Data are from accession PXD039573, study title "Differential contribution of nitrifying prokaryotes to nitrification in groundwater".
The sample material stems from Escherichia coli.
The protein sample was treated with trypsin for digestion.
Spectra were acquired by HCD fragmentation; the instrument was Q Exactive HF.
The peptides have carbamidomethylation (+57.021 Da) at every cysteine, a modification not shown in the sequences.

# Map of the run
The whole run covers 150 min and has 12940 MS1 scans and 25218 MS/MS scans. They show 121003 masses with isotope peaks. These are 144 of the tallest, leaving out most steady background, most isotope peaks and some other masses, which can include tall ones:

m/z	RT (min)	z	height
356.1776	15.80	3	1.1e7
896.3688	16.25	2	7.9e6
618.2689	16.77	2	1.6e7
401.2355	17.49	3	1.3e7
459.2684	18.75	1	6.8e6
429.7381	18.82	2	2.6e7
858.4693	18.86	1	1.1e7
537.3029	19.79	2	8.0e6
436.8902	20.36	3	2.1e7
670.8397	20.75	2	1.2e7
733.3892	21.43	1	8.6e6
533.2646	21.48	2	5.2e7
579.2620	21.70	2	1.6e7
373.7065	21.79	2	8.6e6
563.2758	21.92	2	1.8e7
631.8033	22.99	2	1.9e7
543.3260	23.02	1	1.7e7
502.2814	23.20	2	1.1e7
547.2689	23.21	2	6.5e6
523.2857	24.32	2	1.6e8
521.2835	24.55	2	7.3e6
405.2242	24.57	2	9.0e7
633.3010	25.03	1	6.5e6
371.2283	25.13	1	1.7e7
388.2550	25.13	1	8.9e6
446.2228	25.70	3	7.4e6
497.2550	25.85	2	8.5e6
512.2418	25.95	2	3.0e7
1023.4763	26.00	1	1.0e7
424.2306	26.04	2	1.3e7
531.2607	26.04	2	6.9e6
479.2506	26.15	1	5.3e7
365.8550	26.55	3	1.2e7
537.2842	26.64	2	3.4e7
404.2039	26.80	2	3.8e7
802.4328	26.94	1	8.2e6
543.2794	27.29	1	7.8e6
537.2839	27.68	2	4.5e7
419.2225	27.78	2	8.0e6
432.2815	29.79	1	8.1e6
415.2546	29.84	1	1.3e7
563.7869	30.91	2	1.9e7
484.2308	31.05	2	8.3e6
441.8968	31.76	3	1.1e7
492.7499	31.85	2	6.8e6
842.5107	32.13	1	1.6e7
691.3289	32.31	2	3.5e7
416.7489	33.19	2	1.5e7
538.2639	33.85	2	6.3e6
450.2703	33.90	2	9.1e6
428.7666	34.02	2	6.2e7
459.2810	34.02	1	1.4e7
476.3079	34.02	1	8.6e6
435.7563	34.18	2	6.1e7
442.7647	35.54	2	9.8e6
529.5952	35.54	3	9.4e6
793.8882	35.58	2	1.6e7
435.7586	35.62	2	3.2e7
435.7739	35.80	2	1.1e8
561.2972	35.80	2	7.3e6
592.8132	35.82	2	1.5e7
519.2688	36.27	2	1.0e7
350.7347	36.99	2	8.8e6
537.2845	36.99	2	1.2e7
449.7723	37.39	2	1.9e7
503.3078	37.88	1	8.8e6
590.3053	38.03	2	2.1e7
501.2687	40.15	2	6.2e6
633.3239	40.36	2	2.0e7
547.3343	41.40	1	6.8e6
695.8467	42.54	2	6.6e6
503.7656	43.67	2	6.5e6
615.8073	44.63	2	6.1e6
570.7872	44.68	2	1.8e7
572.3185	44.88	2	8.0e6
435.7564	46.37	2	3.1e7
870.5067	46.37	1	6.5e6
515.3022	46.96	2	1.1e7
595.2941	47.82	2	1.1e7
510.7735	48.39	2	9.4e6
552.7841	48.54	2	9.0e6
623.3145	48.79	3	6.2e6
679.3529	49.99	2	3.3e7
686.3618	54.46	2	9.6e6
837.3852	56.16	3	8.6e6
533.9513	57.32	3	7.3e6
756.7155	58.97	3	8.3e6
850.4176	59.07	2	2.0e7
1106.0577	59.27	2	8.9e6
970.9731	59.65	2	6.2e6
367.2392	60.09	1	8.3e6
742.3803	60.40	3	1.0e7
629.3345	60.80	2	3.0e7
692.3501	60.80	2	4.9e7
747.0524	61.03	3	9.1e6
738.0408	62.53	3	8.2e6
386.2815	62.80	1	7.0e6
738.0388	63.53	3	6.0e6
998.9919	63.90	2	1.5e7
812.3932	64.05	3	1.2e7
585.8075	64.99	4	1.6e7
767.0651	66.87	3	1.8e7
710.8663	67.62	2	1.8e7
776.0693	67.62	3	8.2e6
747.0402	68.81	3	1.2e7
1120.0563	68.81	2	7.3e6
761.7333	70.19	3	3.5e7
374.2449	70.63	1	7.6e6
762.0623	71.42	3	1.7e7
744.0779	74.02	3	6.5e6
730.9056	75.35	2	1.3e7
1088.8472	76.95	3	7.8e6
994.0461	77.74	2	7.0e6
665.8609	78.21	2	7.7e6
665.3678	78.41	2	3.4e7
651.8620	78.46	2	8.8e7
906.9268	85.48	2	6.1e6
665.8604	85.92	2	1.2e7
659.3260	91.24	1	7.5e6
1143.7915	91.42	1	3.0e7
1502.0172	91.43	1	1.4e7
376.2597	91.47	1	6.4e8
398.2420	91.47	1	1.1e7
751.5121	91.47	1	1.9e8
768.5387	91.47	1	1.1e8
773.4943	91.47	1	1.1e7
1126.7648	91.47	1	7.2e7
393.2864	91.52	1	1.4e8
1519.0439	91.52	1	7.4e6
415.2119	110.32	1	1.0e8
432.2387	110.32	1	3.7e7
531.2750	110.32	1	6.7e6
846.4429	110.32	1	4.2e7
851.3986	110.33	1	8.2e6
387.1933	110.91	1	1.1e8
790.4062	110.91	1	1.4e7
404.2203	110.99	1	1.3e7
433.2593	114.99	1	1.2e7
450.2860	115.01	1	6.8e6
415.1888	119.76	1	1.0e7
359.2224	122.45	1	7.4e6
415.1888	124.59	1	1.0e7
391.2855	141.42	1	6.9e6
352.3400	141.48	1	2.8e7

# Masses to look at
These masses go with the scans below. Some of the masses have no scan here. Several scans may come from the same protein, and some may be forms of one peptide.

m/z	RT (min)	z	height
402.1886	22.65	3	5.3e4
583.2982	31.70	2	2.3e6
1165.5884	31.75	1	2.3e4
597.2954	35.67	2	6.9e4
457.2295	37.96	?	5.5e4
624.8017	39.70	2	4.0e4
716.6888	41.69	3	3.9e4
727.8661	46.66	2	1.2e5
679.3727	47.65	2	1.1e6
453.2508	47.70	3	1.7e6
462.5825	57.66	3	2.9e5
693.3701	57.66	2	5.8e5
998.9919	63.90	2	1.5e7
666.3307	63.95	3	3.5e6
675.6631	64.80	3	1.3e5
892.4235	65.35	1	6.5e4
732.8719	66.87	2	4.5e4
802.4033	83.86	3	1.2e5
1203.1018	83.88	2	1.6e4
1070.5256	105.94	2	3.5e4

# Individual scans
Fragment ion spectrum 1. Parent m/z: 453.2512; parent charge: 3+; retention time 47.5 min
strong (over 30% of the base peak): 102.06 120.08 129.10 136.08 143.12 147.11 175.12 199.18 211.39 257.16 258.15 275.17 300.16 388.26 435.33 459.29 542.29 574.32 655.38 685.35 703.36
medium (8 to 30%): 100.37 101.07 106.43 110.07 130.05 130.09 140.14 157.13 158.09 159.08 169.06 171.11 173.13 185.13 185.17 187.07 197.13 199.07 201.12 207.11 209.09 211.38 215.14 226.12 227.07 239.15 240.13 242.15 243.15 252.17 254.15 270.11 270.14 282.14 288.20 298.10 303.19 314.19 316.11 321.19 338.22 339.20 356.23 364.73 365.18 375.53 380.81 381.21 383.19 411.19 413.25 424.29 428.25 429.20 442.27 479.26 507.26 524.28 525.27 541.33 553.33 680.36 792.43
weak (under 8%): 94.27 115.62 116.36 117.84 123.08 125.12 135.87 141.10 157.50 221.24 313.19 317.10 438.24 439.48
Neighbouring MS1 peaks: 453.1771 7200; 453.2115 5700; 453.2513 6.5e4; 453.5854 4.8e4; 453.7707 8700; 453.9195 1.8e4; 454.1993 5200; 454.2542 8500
Fragment matches:
m/z 101.07: immonium Q
m/z 102.06: immonium E
m/z 129.10: y1-H2O
m/z 130.09: y1-NH3
m/z 147.11: y1
m/z 226.12: b2-NH3
m/z 243.15: b2
m/z 257.16: y2-H2O
m/z 258.15: y2-NH3
m/z 275.17: y2
m/z 282.14: LEG-H2O internal
m/z 298.10: EDA-H2O internal
m/z 300.16: LEG internal
m/z 313.19: ALQ internal
m/z 316.11: EDA internal
m/z 338.22: b3-H2O
m/z 339.20: b3-NH3
m/z 356.23: b3
m/z 388.26: y3
m/z 428.25: KLEG internal
m/z 442.27: y4-NH3
m/z 459.29: y4
m/z 524.28: b5-H2O
m/z 525.27: b5-NH3
m/z 542.29: b5
m/z 574.32: y5
m/z 655.38: b6
m/z 685.35: y6-H2O
m/z 703.36: y6
Sequence: NKLEGLEDALQK
ID confidence: 99%

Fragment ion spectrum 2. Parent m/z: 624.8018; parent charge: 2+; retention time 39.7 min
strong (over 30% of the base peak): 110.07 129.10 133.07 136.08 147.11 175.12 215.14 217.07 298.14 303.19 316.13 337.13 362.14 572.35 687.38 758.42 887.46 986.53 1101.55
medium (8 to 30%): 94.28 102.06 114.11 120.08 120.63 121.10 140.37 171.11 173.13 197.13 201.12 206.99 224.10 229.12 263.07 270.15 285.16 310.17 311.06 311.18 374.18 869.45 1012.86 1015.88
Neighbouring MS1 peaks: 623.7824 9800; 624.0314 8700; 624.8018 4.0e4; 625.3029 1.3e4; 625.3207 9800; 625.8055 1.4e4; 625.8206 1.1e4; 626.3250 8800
Fragment matches:
m/z 102.06: immonium E
m/z 175.12: y1
m/z 263.07: b2
m/z 285.16: ING internal
m/z 298.14: b3-CH4SO
m/z 362.14: b3
m/z 572.35: y5
m/z 687.38: y6
m/z 758.42: y7
m/z 869.45: y8-H2O
m/z 887.46: y8
m/z 986.53: y9
m/z 1101.55: y10
Sequence: M[Oxidation]S[Formyl]VEADINGLR
ID confidence: 65%
Other candidates: [Formyl]-M[Oxidation]SVEADINGLR - 20%

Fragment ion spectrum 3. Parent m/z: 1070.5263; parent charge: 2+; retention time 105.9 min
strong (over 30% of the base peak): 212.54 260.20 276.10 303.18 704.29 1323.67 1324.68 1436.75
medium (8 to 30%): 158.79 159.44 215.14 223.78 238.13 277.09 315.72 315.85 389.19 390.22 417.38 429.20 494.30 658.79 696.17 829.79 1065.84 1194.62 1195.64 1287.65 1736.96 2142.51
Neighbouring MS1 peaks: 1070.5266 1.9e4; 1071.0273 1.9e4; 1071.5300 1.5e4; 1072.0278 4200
Fragment matches:
m/z 260.20: y2
m/z 389.19: M[Oxidation]QI internal
m/z 429.20: b4
m/z 494.30: y4
m/z 704.29: b6
m/z 1194.62: y10
m/z 1323.67: y11
m/z 1324.68: y11 M+1
m/z 1436.75: y12
Sequence: ADLEM[Oxidation]QIES[Formyl]LTEELAYLK
ID confidence: 20%
Other candidates: ADLEM[Oxidation]QIESLT[Formyl]EELAYLK - 15%

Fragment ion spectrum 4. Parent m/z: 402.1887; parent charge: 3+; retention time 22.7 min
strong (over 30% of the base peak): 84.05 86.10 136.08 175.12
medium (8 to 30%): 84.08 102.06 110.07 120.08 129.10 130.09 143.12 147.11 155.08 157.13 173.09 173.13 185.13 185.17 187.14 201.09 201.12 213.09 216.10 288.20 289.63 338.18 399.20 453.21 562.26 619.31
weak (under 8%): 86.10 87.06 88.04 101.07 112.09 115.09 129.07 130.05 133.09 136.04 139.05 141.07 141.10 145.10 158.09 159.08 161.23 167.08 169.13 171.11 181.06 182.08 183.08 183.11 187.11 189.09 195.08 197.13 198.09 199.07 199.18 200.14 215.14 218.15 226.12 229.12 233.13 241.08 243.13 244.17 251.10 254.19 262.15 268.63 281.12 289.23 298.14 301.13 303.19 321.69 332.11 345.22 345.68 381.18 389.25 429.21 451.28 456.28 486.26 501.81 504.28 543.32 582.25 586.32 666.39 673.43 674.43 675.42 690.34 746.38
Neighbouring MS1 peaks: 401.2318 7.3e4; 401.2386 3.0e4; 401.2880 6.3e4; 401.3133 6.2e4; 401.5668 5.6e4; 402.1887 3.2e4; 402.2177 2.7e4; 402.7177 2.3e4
Fragment matches:
m/z 84.05: immonium E-H2O
m/z 84.08: immonium K-NH3
m/z 86.10: immonium L/I
m/z 102.06: a1
m/z 110.07: immonium H
m/z 129.10: y1-H2O
m/z 130.09: y1-NH3
m/z 136.08: immonium Y
m/z 147.11: y1
m/z 241.08: b2-H2O
m/z 399.20: y3
m/z 429.21: y7-H2O^2+
m/z 562.26: y4
m/z 746.38: y6
Sequence: EEAEALYHS[Formyl]K
ID confidence: 65%

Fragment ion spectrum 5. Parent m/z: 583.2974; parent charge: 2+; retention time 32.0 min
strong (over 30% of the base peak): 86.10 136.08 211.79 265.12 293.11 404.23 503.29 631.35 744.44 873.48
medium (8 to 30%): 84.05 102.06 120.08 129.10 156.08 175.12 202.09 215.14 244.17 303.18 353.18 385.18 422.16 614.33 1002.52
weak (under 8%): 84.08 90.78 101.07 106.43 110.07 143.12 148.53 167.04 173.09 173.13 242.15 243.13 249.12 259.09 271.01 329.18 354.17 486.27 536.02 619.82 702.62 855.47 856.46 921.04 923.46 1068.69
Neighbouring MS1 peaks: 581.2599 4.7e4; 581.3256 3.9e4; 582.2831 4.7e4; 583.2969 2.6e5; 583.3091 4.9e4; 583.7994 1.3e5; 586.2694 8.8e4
Fragment matches:
m/z 84.05: immonium E-H2O
m/z 86.10: immonium L/I
m/z 101.07: immonium Q
m/z 102.06: immonium E
m/z 136.08: immonium Y
m/z 173.09: TA internal
m/z 175.12: y1
m/z 215.14: EL-CO internal
m/z 242.15: LQ internal
m/z 243.13: EL internal
m/z 259.09: EE internal
m/z 265.12: a2
m/z 293.11: b2
m/z 329.18: QVT internal
m/z 404.23: y4
m/z 422.16: b3
m/z 486.27: y5-NH3
m/z 503.29: y5
m/z 614.33: y6-NH3
m/z 631.35: y6
m/z 744.44: y7
m/z 855.47: y8-H2O
m/z 856.46: y8-NH3
m/z 873.48: y8
m/z 1002.52: y9
Sequence: YEELQVTAGR
ID confidence: 99%

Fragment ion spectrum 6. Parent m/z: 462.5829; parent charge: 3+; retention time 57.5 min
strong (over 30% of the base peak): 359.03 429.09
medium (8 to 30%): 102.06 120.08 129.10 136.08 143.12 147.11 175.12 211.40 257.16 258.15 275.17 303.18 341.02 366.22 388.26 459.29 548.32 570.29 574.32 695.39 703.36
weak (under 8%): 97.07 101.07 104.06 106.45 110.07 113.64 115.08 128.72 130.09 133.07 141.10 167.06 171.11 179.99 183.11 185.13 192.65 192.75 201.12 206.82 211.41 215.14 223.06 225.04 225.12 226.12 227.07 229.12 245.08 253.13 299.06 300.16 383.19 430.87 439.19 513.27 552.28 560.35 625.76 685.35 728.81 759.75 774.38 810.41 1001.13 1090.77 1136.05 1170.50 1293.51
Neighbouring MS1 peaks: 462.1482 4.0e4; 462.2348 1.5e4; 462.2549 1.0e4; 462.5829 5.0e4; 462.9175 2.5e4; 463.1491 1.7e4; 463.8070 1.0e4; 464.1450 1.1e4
Relative to scan 1, the neutral mass is about 28.00 Da heavier. The peaks in common include scan 1's y1, y2, y3, y4, y5 and y6. Moved by the same mass: scan 1's b5 to 570.29.
Fragment matches:
m/z 101.07: immonium Q
m/z 102.06: immonium E
m/z 129.10: y1-H2O
m/z 130.09: y1-NH3
m/z 136.08: b2^2+
m/z 147.11: y1
m/z 253.13: b2-H2O
m/z 257.16: y2-H2O
m/z 258.15: y2-NH3
m/z 275.17: y2
m/z 300.16: LEG internal
m/z 366.22: b3-H2O
m/z 388.26: y3
m/z 459.29: y4
m/z 513.27: b4
m/z 552.28: b5-H2O
m/z 570.29: b5
m/z 574.32: y5
m/z 685.35: y6-H2O
m/z 703.36: y6
Sequence: [Formyl]-NKLEGLEDALQK
ID confidence: 85%

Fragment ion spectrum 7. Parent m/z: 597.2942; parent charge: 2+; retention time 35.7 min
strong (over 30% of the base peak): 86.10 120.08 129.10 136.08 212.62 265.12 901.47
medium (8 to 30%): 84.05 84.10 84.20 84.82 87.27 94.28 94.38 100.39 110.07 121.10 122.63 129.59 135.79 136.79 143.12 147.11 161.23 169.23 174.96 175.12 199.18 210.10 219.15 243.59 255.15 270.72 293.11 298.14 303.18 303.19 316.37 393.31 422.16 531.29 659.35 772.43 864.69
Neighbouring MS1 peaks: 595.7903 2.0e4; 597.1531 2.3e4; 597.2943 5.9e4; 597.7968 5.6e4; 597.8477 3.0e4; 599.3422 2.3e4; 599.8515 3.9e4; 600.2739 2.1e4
Against scan 5, the neutral mass is about 27.99 Da heavier. The peaks in common include scan 5's b2, b3 and y1. Moved by the same mass: scan 5's y5 to 531.29, y6 to 659.35, y7 to 772.43, y8 to 901.47.
Fragment matches:
m/z 84.05: immonium E-H2O
m/z 86.10: immonium L/I
m/z 136.08: immonium Y
m/z 175.12: y1
m/z 265.12: a2
m/z 293.11: b2
m/z 303.18: y3
m/z 422.16: b3
m/z 531.29: y5
m/z 659.35: y6
m/z 772.43: y7
m/z 901.47: y8
Sequence: YEELQVT[Formyl]AGR
ID confidence: 85%

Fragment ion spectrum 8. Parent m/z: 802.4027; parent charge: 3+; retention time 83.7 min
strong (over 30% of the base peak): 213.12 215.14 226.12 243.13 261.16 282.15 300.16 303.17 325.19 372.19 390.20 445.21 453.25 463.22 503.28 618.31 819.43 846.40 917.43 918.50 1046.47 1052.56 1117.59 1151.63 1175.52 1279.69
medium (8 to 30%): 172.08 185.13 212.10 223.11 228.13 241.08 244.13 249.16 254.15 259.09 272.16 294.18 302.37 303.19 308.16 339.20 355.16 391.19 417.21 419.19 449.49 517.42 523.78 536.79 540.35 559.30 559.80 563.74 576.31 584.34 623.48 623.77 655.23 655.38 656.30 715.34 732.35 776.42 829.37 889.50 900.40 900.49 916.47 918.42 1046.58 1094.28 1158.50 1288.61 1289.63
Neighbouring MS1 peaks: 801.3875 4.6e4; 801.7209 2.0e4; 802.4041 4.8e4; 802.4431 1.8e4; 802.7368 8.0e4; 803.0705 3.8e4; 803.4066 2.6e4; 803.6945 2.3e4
Fragment matches:
m/z 185.13: a2
m/z 213.12: b2
m/z 215.14: LE-CO internal
m/z 228.13: VQ internal
m/z 241.08: EE-H2O internal
m/z 243.13: LE internal
m/z 244.13: y2-NH3
m/z 259.09: EE internal
m/z 261.16: y2
m/z 272.16: a3
m/z 282.15: b3-H2O
m/z 300.16: b3
m/z 372.19: y3-H2O
m/z 390.20: y3
m/z 445.21: b4-H2O
m/z 463.22: b4
m/z 503.28: y4
m/z 523.78: b9^2+
m/z 559.30: b10^2+
m/z 576.31: b5
m/z 618.31: y5
m/z 732.35: y6
m/z 819.43: b7
m/z 829.37: y7-NH3
m/z 846.40: y7
m/z 900.40: y8-NH3
m/z 900.49: b8-H2O
m/z 917.43: y8
m/z 918.50: b8
m/z 1046.47: y9
m/z 1117.59: b10
m/z 1175.52: y10
m/z 1288.61: y11
Sequence: [Formyl]-LASYLDKVQALEEANNDLENK
ID confidence: 85%

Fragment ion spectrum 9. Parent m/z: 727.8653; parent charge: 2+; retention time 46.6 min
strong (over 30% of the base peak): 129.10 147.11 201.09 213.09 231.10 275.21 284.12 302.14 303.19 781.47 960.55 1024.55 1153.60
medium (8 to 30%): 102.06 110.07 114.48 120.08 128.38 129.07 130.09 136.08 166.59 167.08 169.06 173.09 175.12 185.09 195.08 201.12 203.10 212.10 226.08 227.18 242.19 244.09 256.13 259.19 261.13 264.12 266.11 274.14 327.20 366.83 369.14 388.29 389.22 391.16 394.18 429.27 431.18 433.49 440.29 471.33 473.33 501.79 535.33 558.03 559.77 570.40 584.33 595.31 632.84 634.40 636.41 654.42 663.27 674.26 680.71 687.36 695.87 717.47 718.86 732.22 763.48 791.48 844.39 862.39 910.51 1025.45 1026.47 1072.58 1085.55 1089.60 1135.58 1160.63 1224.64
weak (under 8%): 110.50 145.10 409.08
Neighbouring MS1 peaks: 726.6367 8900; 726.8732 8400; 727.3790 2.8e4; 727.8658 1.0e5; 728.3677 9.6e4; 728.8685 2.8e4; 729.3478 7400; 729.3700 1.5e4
Fragment matches:
m/z 102.06: a1
m/z 120.08: immonium F
m/z 129.10: y1-H2O
m/z 130.09: y1-NH3
m/z 145.10: TA-CO internal
m/z 147.11: y1
m/z 173.09: TA internal
m/z 201.09: AE internal
m/z 203.10: a2
m/z 213.09: b2-H2O
m/z 226.08: EN-H2O internal
m/z 231.10: b2
m/z 242.19: LK internal
m/z 244.09: EN internal
m/z 261.13: M[Oxidation]L internal
m/z 274.14: a3
m/z 275.21: y2
m/z 284.12: b3-H2O
m/z 302.14: b3
m/z 388.29: y3
m/z 389.22: M[Oxidation]LK internal
m/z 391.16: NEF internal
m/z 394.18: FVM[Oxidation] internal
m/z 431.18: b4
m/z 471.33: y4-CH4SO
m/z 535.33: y4
m/z 570.40: y5-CH4SO
m/z 634.40: y5
m/z 674.26: b6
m/z 695.87: parent-CH4SO^2+
m/z 717.47: y6-CH4SO
m/z 718.86: parent-H2O^2+
m/z 781.47: y6
m/z 910.51: y7
m/z 960.55: y8-CH4SO
m/z 1024.55: y8
m/z 1089.60: y9-CH4SO
m/z 1135.58: y9-H2O
m/z 1153.60: y9
m/z 1160.63: y10-CH4SO
m/z 1224.64: y10
Sequence: [Formyl]-TTAENEFVM[Oxidation]LKK
ID confidence: 80%
Other candidates: TT[Formyl]AENEFVM[Oxidation]LKK - 10%

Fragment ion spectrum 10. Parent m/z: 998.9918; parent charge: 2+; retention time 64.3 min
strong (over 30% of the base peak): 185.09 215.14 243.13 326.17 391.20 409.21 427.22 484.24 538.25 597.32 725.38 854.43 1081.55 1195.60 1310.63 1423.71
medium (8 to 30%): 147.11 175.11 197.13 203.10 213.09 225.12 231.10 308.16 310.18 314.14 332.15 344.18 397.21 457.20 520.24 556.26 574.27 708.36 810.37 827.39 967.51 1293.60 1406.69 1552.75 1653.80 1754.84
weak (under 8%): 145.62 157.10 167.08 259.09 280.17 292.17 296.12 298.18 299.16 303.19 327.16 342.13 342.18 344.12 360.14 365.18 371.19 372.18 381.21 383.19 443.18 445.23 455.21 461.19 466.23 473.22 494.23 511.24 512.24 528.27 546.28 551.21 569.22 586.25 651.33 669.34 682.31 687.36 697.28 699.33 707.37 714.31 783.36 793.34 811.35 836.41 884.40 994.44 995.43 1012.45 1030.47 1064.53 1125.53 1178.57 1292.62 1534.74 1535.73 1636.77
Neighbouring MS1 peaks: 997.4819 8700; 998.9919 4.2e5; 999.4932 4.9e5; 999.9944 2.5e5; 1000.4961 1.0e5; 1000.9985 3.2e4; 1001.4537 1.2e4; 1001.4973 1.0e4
Fragment matches:
m/z 147.11: y1
m/z 175.11: TT-CO internal
m/z 185.09: TT-H2O internal
m/z 203.10: TT internal
m/z 213.09: TE-H2O internal
m/z 215.14: a2
m/z 225.12: b2-H2O
m/z 231.10: TE internal
m/z 243.13: b2
m/z 292.17: y2-H2O
m/z 310.18: y2
m/z 314.14: TTE-H2O internal
m/z 326.17: b3-H2O
m/z 332.15: TTE internal
m/z 342.18: NNI internal
m/z 344.12: DNN internal
m/z 344.18: b3
m/z 371.19: IEQ internal
m/z 397.21: y3
m/z 427.22: b4-H2O
m/z 445.23: b4
m/z 457.20: IDNN internal
m/z 466.23: y4-H2O
m/z 484.24: y4
m/z 546.28: a5
m/z 556.26: b5-H2O
m/z 574.27: b5
m/z 597.32: y5
m/z 669.34: b6-H2O
m/z 687.36: b6
m/z 707.37: y6-H2O
m/z 708.36: y6-NH3
m/z 725.38: y6
m/z 836.41: y7-H2O
m/z 854.43: y7
m/z 967.51: y8
m/z 1012.45: b9-H2O
m/z 1030.47: b9
m/z 1064.53: y9-NH3
m/z 1081.55: y9
m/z 1125.53: b10-H2O
m/z 1178.57: y10-NH3
m/z 1195.60: y10
m/z 1292.62: y11-H2O
m/z 1293.60: y11-NH3
m/z 1310.63: y11
m/z 1406.69: y12-NH3
m/z 1423.71: y12
m/z 1534.74: y13-H2O
m/z 1535.73: y13-NH3
m/z 1552.75: y13
m/z 1636.77: y14-NH3
m/z 1653.80: y14
m/z 1754.84: y15
Sequence: ELTTEIDNNIEQISSYK
ID confidence: 99%

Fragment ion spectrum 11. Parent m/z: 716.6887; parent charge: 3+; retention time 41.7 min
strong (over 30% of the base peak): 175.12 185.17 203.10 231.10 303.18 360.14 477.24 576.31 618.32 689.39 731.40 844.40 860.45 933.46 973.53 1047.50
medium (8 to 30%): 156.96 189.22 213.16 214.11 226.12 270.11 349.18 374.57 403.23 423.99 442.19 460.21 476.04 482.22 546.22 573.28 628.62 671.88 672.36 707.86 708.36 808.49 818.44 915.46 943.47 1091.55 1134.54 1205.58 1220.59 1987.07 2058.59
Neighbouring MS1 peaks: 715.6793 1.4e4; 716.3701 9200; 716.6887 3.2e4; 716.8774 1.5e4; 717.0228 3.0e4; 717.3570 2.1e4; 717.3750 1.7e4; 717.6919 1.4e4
Fragment matches:
m/z 175.12: y1
m/z 185.17: LV-CO internal
m/z 203.10: a2
m/z 213.16: LV internal
m/z 231.10: b2
m/z 349.18: y3
m/z 360.14: b3
m/z 477.24: y4
m/z 576.31: y5
m/z 672.36: y6-NH3
m/z 689.39: y6
m/z 818.44: y7
m/z 844.40: b7
m/z 915.46: y8-H2O
m/z 933.46: y8
m/z 943.47: b8
m/z 1047.50: y9
m/z 1134.54: y10
m/z 1205.58: y11
Sequence: TEELNKEVASNS[Formyl]ELVQSSR
ID confidence: 90%

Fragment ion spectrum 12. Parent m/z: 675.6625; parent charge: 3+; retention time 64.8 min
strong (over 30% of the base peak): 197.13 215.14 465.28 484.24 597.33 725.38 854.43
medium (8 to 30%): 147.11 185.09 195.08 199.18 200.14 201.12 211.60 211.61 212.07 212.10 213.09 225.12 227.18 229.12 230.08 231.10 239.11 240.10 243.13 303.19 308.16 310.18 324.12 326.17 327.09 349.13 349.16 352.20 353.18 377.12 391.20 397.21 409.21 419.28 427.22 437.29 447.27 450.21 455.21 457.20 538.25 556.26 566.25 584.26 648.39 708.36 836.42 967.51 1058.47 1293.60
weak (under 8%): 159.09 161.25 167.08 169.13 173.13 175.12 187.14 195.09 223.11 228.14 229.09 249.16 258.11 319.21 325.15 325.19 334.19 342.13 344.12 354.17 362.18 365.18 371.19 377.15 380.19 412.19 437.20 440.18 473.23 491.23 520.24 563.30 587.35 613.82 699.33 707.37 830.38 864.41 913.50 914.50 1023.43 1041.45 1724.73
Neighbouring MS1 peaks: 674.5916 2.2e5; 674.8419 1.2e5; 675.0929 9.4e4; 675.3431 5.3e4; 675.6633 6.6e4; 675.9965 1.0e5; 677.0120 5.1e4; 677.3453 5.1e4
Fragment matches:
m/z 147.11: y1
m/z 215.14: a2
m/z 225.12: b2-H2O
m/z 243.13: b2
m/z 310.18: y2
m/z 326.17: b3-H2O
m/z 344.12: DNN internal
m/z 353.18: IEQ-H2O internal
m/z 371.19: IEQ internal
m/z 397.21: y3
m/z 455.21: b4-H2O
m/z 457.20: IDNN internal
m/z 473.23: b4
m/z 484.24: y4
m/z 584.26: b5-H2O
m/z 597.33: y5
m/z 707.37: y6-H2O
m/z 708.36: y6-NH3
m/z 725.38: y6
m/z 830.38: b7
m/z 836.42: y7-H2O
m/z 854.43: y7
m/z 967.51: y8
m/z 1041.45: b9-NH3
m/z 1058.47: b9
m/z 1293.60: y11-NH3
Sequence: ELTT[Formyl]EIDNNIEQISSYK
ID confidence: 50%
Other candidates: ELT[Formyl]TEIDNNIEQISSYK - 40%

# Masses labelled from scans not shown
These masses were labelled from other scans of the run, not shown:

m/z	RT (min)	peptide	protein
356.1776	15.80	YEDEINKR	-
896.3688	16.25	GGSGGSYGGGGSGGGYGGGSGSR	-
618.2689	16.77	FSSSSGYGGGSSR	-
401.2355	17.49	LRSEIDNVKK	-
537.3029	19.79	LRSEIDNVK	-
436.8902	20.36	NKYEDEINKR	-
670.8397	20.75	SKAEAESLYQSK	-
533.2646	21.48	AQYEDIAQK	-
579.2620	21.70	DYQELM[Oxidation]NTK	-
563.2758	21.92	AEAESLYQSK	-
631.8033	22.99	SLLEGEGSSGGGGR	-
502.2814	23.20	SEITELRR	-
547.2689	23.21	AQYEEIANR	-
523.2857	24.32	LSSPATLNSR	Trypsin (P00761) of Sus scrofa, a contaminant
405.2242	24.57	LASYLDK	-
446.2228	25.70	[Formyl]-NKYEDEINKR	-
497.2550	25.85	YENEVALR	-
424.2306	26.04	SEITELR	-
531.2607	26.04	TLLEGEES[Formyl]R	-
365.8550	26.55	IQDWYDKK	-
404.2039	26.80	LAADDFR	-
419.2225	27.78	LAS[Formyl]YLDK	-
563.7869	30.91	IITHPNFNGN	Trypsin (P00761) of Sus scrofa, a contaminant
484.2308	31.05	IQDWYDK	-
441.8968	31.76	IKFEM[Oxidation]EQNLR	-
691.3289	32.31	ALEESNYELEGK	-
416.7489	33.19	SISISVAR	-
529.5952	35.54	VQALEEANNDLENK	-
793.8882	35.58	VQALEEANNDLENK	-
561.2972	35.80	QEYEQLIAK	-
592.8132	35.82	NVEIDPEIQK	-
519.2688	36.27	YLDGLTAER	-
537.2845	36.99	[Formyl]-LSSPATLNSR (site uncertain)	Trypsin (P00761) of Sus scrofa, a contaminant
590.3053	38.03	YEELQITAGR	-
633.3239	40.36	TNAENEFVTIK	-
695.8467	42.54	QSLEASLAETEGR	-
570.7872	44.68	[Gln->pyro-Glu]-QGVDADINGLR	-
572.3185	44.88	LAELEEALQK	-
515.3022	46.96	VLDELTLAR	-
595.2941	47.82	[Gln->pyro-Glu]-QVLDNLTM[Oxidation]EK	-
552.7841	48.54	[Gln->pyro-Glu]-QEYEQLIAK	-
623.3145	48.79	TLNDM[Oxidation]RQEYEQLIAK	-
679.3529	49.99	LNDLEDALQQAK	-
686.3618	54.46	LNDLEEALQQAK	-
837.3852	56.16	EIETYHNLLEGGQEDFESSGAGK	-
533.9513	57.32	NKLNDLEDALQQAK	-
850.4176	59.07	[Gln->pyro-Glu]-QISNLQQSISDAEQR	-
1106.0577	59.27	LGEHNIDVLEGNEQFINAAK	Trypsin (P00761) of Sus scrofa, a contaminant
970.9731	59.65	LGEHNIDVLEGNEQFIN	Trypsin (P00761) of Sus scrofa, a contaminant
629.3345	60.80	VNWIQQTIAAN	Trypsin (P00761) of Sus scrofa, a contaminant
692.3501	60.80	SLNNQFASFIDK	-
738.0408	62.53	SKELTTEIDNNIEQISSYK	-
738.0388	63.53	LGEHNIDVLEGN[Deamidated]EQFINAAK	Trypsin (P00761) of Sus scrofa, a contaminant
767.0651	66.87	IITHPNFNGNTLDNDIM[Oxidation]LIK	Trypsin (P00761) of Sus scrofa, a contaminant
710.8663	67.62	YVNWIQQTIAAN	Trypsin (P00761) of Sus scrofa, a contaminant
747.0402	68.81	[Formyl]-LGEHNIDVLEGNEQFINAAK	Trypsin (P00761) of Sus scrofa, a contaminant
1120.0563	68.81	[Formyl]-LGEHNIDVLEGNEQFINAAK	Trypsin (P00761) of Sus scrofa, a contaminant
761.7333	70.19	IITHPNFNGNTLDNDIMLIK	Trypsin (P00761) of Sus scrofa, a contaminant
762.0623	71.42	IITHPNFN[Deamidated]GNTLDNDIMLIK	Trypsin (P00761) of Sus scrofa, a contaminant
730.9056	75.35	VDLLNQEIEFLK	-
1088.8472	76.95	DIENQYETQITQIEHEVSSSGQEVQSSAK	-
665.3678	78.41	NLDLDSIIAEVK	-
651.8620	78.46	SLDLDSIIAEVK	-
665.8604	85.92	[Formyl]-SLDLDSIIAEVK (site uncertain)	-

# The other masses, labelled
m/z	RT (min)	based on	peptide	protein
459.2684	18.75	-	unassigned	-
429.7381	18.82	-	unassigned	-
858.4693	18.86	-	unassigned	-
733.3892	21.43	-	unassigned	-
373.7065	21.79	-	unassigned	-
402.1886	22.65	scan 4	EEAEALYHS[Formyl]K (uncertain)	-
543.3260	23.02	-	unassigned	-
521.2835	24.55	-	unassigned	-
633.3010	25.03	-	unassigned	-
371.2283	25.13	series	probably a PEG-type polymer or detergent, in a series with steps of C2H4O	-
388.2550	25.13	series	probably a PEG-type polymer or detergent, in a series with steps of C2H4O	-
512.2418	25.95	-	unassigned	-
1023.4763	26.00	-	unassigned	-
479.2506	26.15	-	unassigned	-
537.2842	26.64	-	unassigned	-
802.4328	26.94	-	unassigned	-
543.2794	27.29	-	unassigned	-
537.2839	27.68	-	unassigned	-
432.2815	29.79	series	probably a PEG-type polymer or detergent, in a series with steps of C2H4O	-
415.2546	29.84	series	probably a PEG-type polymer or detergent, in a series with steps of C2H4O	-
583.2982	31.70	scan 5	YEELQVTAGR	-
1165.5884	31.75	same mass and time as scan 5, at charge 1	YEELQVTAGR	-
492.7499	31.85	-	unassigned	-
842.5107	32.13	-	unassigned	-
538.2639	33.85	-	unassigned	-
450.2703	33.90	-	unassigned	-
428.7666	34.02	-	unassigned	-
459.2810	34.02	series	probably a PEG-type polymer or detergent, in a series with steps of C2H4O	-
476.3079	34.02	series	probably a PEG-type polymer or detergent, in a series with steps of C2H4O	-
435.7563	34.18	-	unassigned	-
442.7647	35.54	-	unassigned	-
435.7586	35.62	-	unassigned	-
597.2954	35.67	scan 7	YEELQVT[Formyl]AGR	-
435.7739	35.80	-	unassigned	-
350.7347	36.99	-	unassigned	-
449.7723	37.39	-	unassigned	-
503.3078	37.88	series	probably a PEG-type polymer or detergent, in a series with steps of C2H4O	-
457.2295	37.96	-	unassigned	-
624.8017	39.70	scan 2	M[Oxidation]S[Formyl]VEADINGLR (site uncertain)	-
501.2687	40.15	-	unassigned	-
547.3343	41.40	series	probably a PEG-type polymer or detergent, in a series with steps of C2H4O	-
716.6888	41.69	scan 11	TEELNKEVASNS[Formyl]ELVQSSR	-
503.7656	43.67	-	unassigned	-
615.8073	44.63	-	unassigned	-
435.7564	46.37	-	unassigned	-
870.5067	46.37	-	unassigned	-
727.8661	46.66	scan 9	[Formyl]-TTAENEFVM[Oxidation]LKK (site uncertain)	-
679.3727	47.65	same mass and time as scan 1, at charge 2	NKLEGLEDALQK	-
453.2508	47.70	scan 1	NKLEGLEDALQK	-
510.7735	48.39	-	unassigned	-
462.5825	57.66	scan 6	[Formyl]-NKLEGLEDALQK	-
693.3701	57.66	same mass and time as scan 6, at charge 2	[Formyl]-NKLEGLEDALQK	-
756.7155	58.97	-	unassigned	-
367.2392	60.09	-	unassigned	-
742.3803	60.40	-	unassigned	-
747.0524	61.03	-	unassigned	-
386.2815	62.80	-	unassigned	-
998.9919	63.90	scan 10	ELTTEIDNNIEQISSYK	-
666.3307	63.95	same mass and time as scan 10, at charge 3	ELTTEIDNNIEQISSYK	-
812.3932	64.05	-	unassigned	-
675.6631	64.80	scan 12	ELTT[Formyl]EIDNNIEQISSYK (site uncertain)	-
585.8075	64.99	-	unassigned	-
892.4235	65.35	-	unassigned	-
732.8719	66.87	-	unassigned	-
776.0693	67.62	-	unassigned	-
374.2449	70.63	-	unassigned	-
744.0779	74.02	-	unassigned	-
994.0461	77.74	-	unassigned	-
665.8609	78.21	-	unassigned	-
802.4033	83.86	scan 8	[Formyl]-LASYLDKVQALEEANNDLENK	-
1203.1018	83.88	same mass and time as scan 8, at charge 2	[Formyl]-LASYLDKVQALEEANNDLENK	-
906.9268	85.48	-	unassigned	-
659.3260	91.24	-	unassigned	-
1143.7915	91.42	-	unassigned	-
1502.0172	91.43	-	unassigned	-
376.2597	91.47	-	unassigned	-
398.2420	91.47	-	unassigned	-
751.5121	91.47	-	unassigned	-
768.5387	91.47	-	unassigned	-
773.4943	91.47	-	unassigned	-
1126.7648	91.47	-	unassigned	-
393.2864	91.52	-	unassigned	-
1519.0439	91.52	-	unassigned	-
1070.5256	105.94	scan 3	ADLEM[Oxidation]QIES[Formyl]LTEELAYLK (only a guess)	-
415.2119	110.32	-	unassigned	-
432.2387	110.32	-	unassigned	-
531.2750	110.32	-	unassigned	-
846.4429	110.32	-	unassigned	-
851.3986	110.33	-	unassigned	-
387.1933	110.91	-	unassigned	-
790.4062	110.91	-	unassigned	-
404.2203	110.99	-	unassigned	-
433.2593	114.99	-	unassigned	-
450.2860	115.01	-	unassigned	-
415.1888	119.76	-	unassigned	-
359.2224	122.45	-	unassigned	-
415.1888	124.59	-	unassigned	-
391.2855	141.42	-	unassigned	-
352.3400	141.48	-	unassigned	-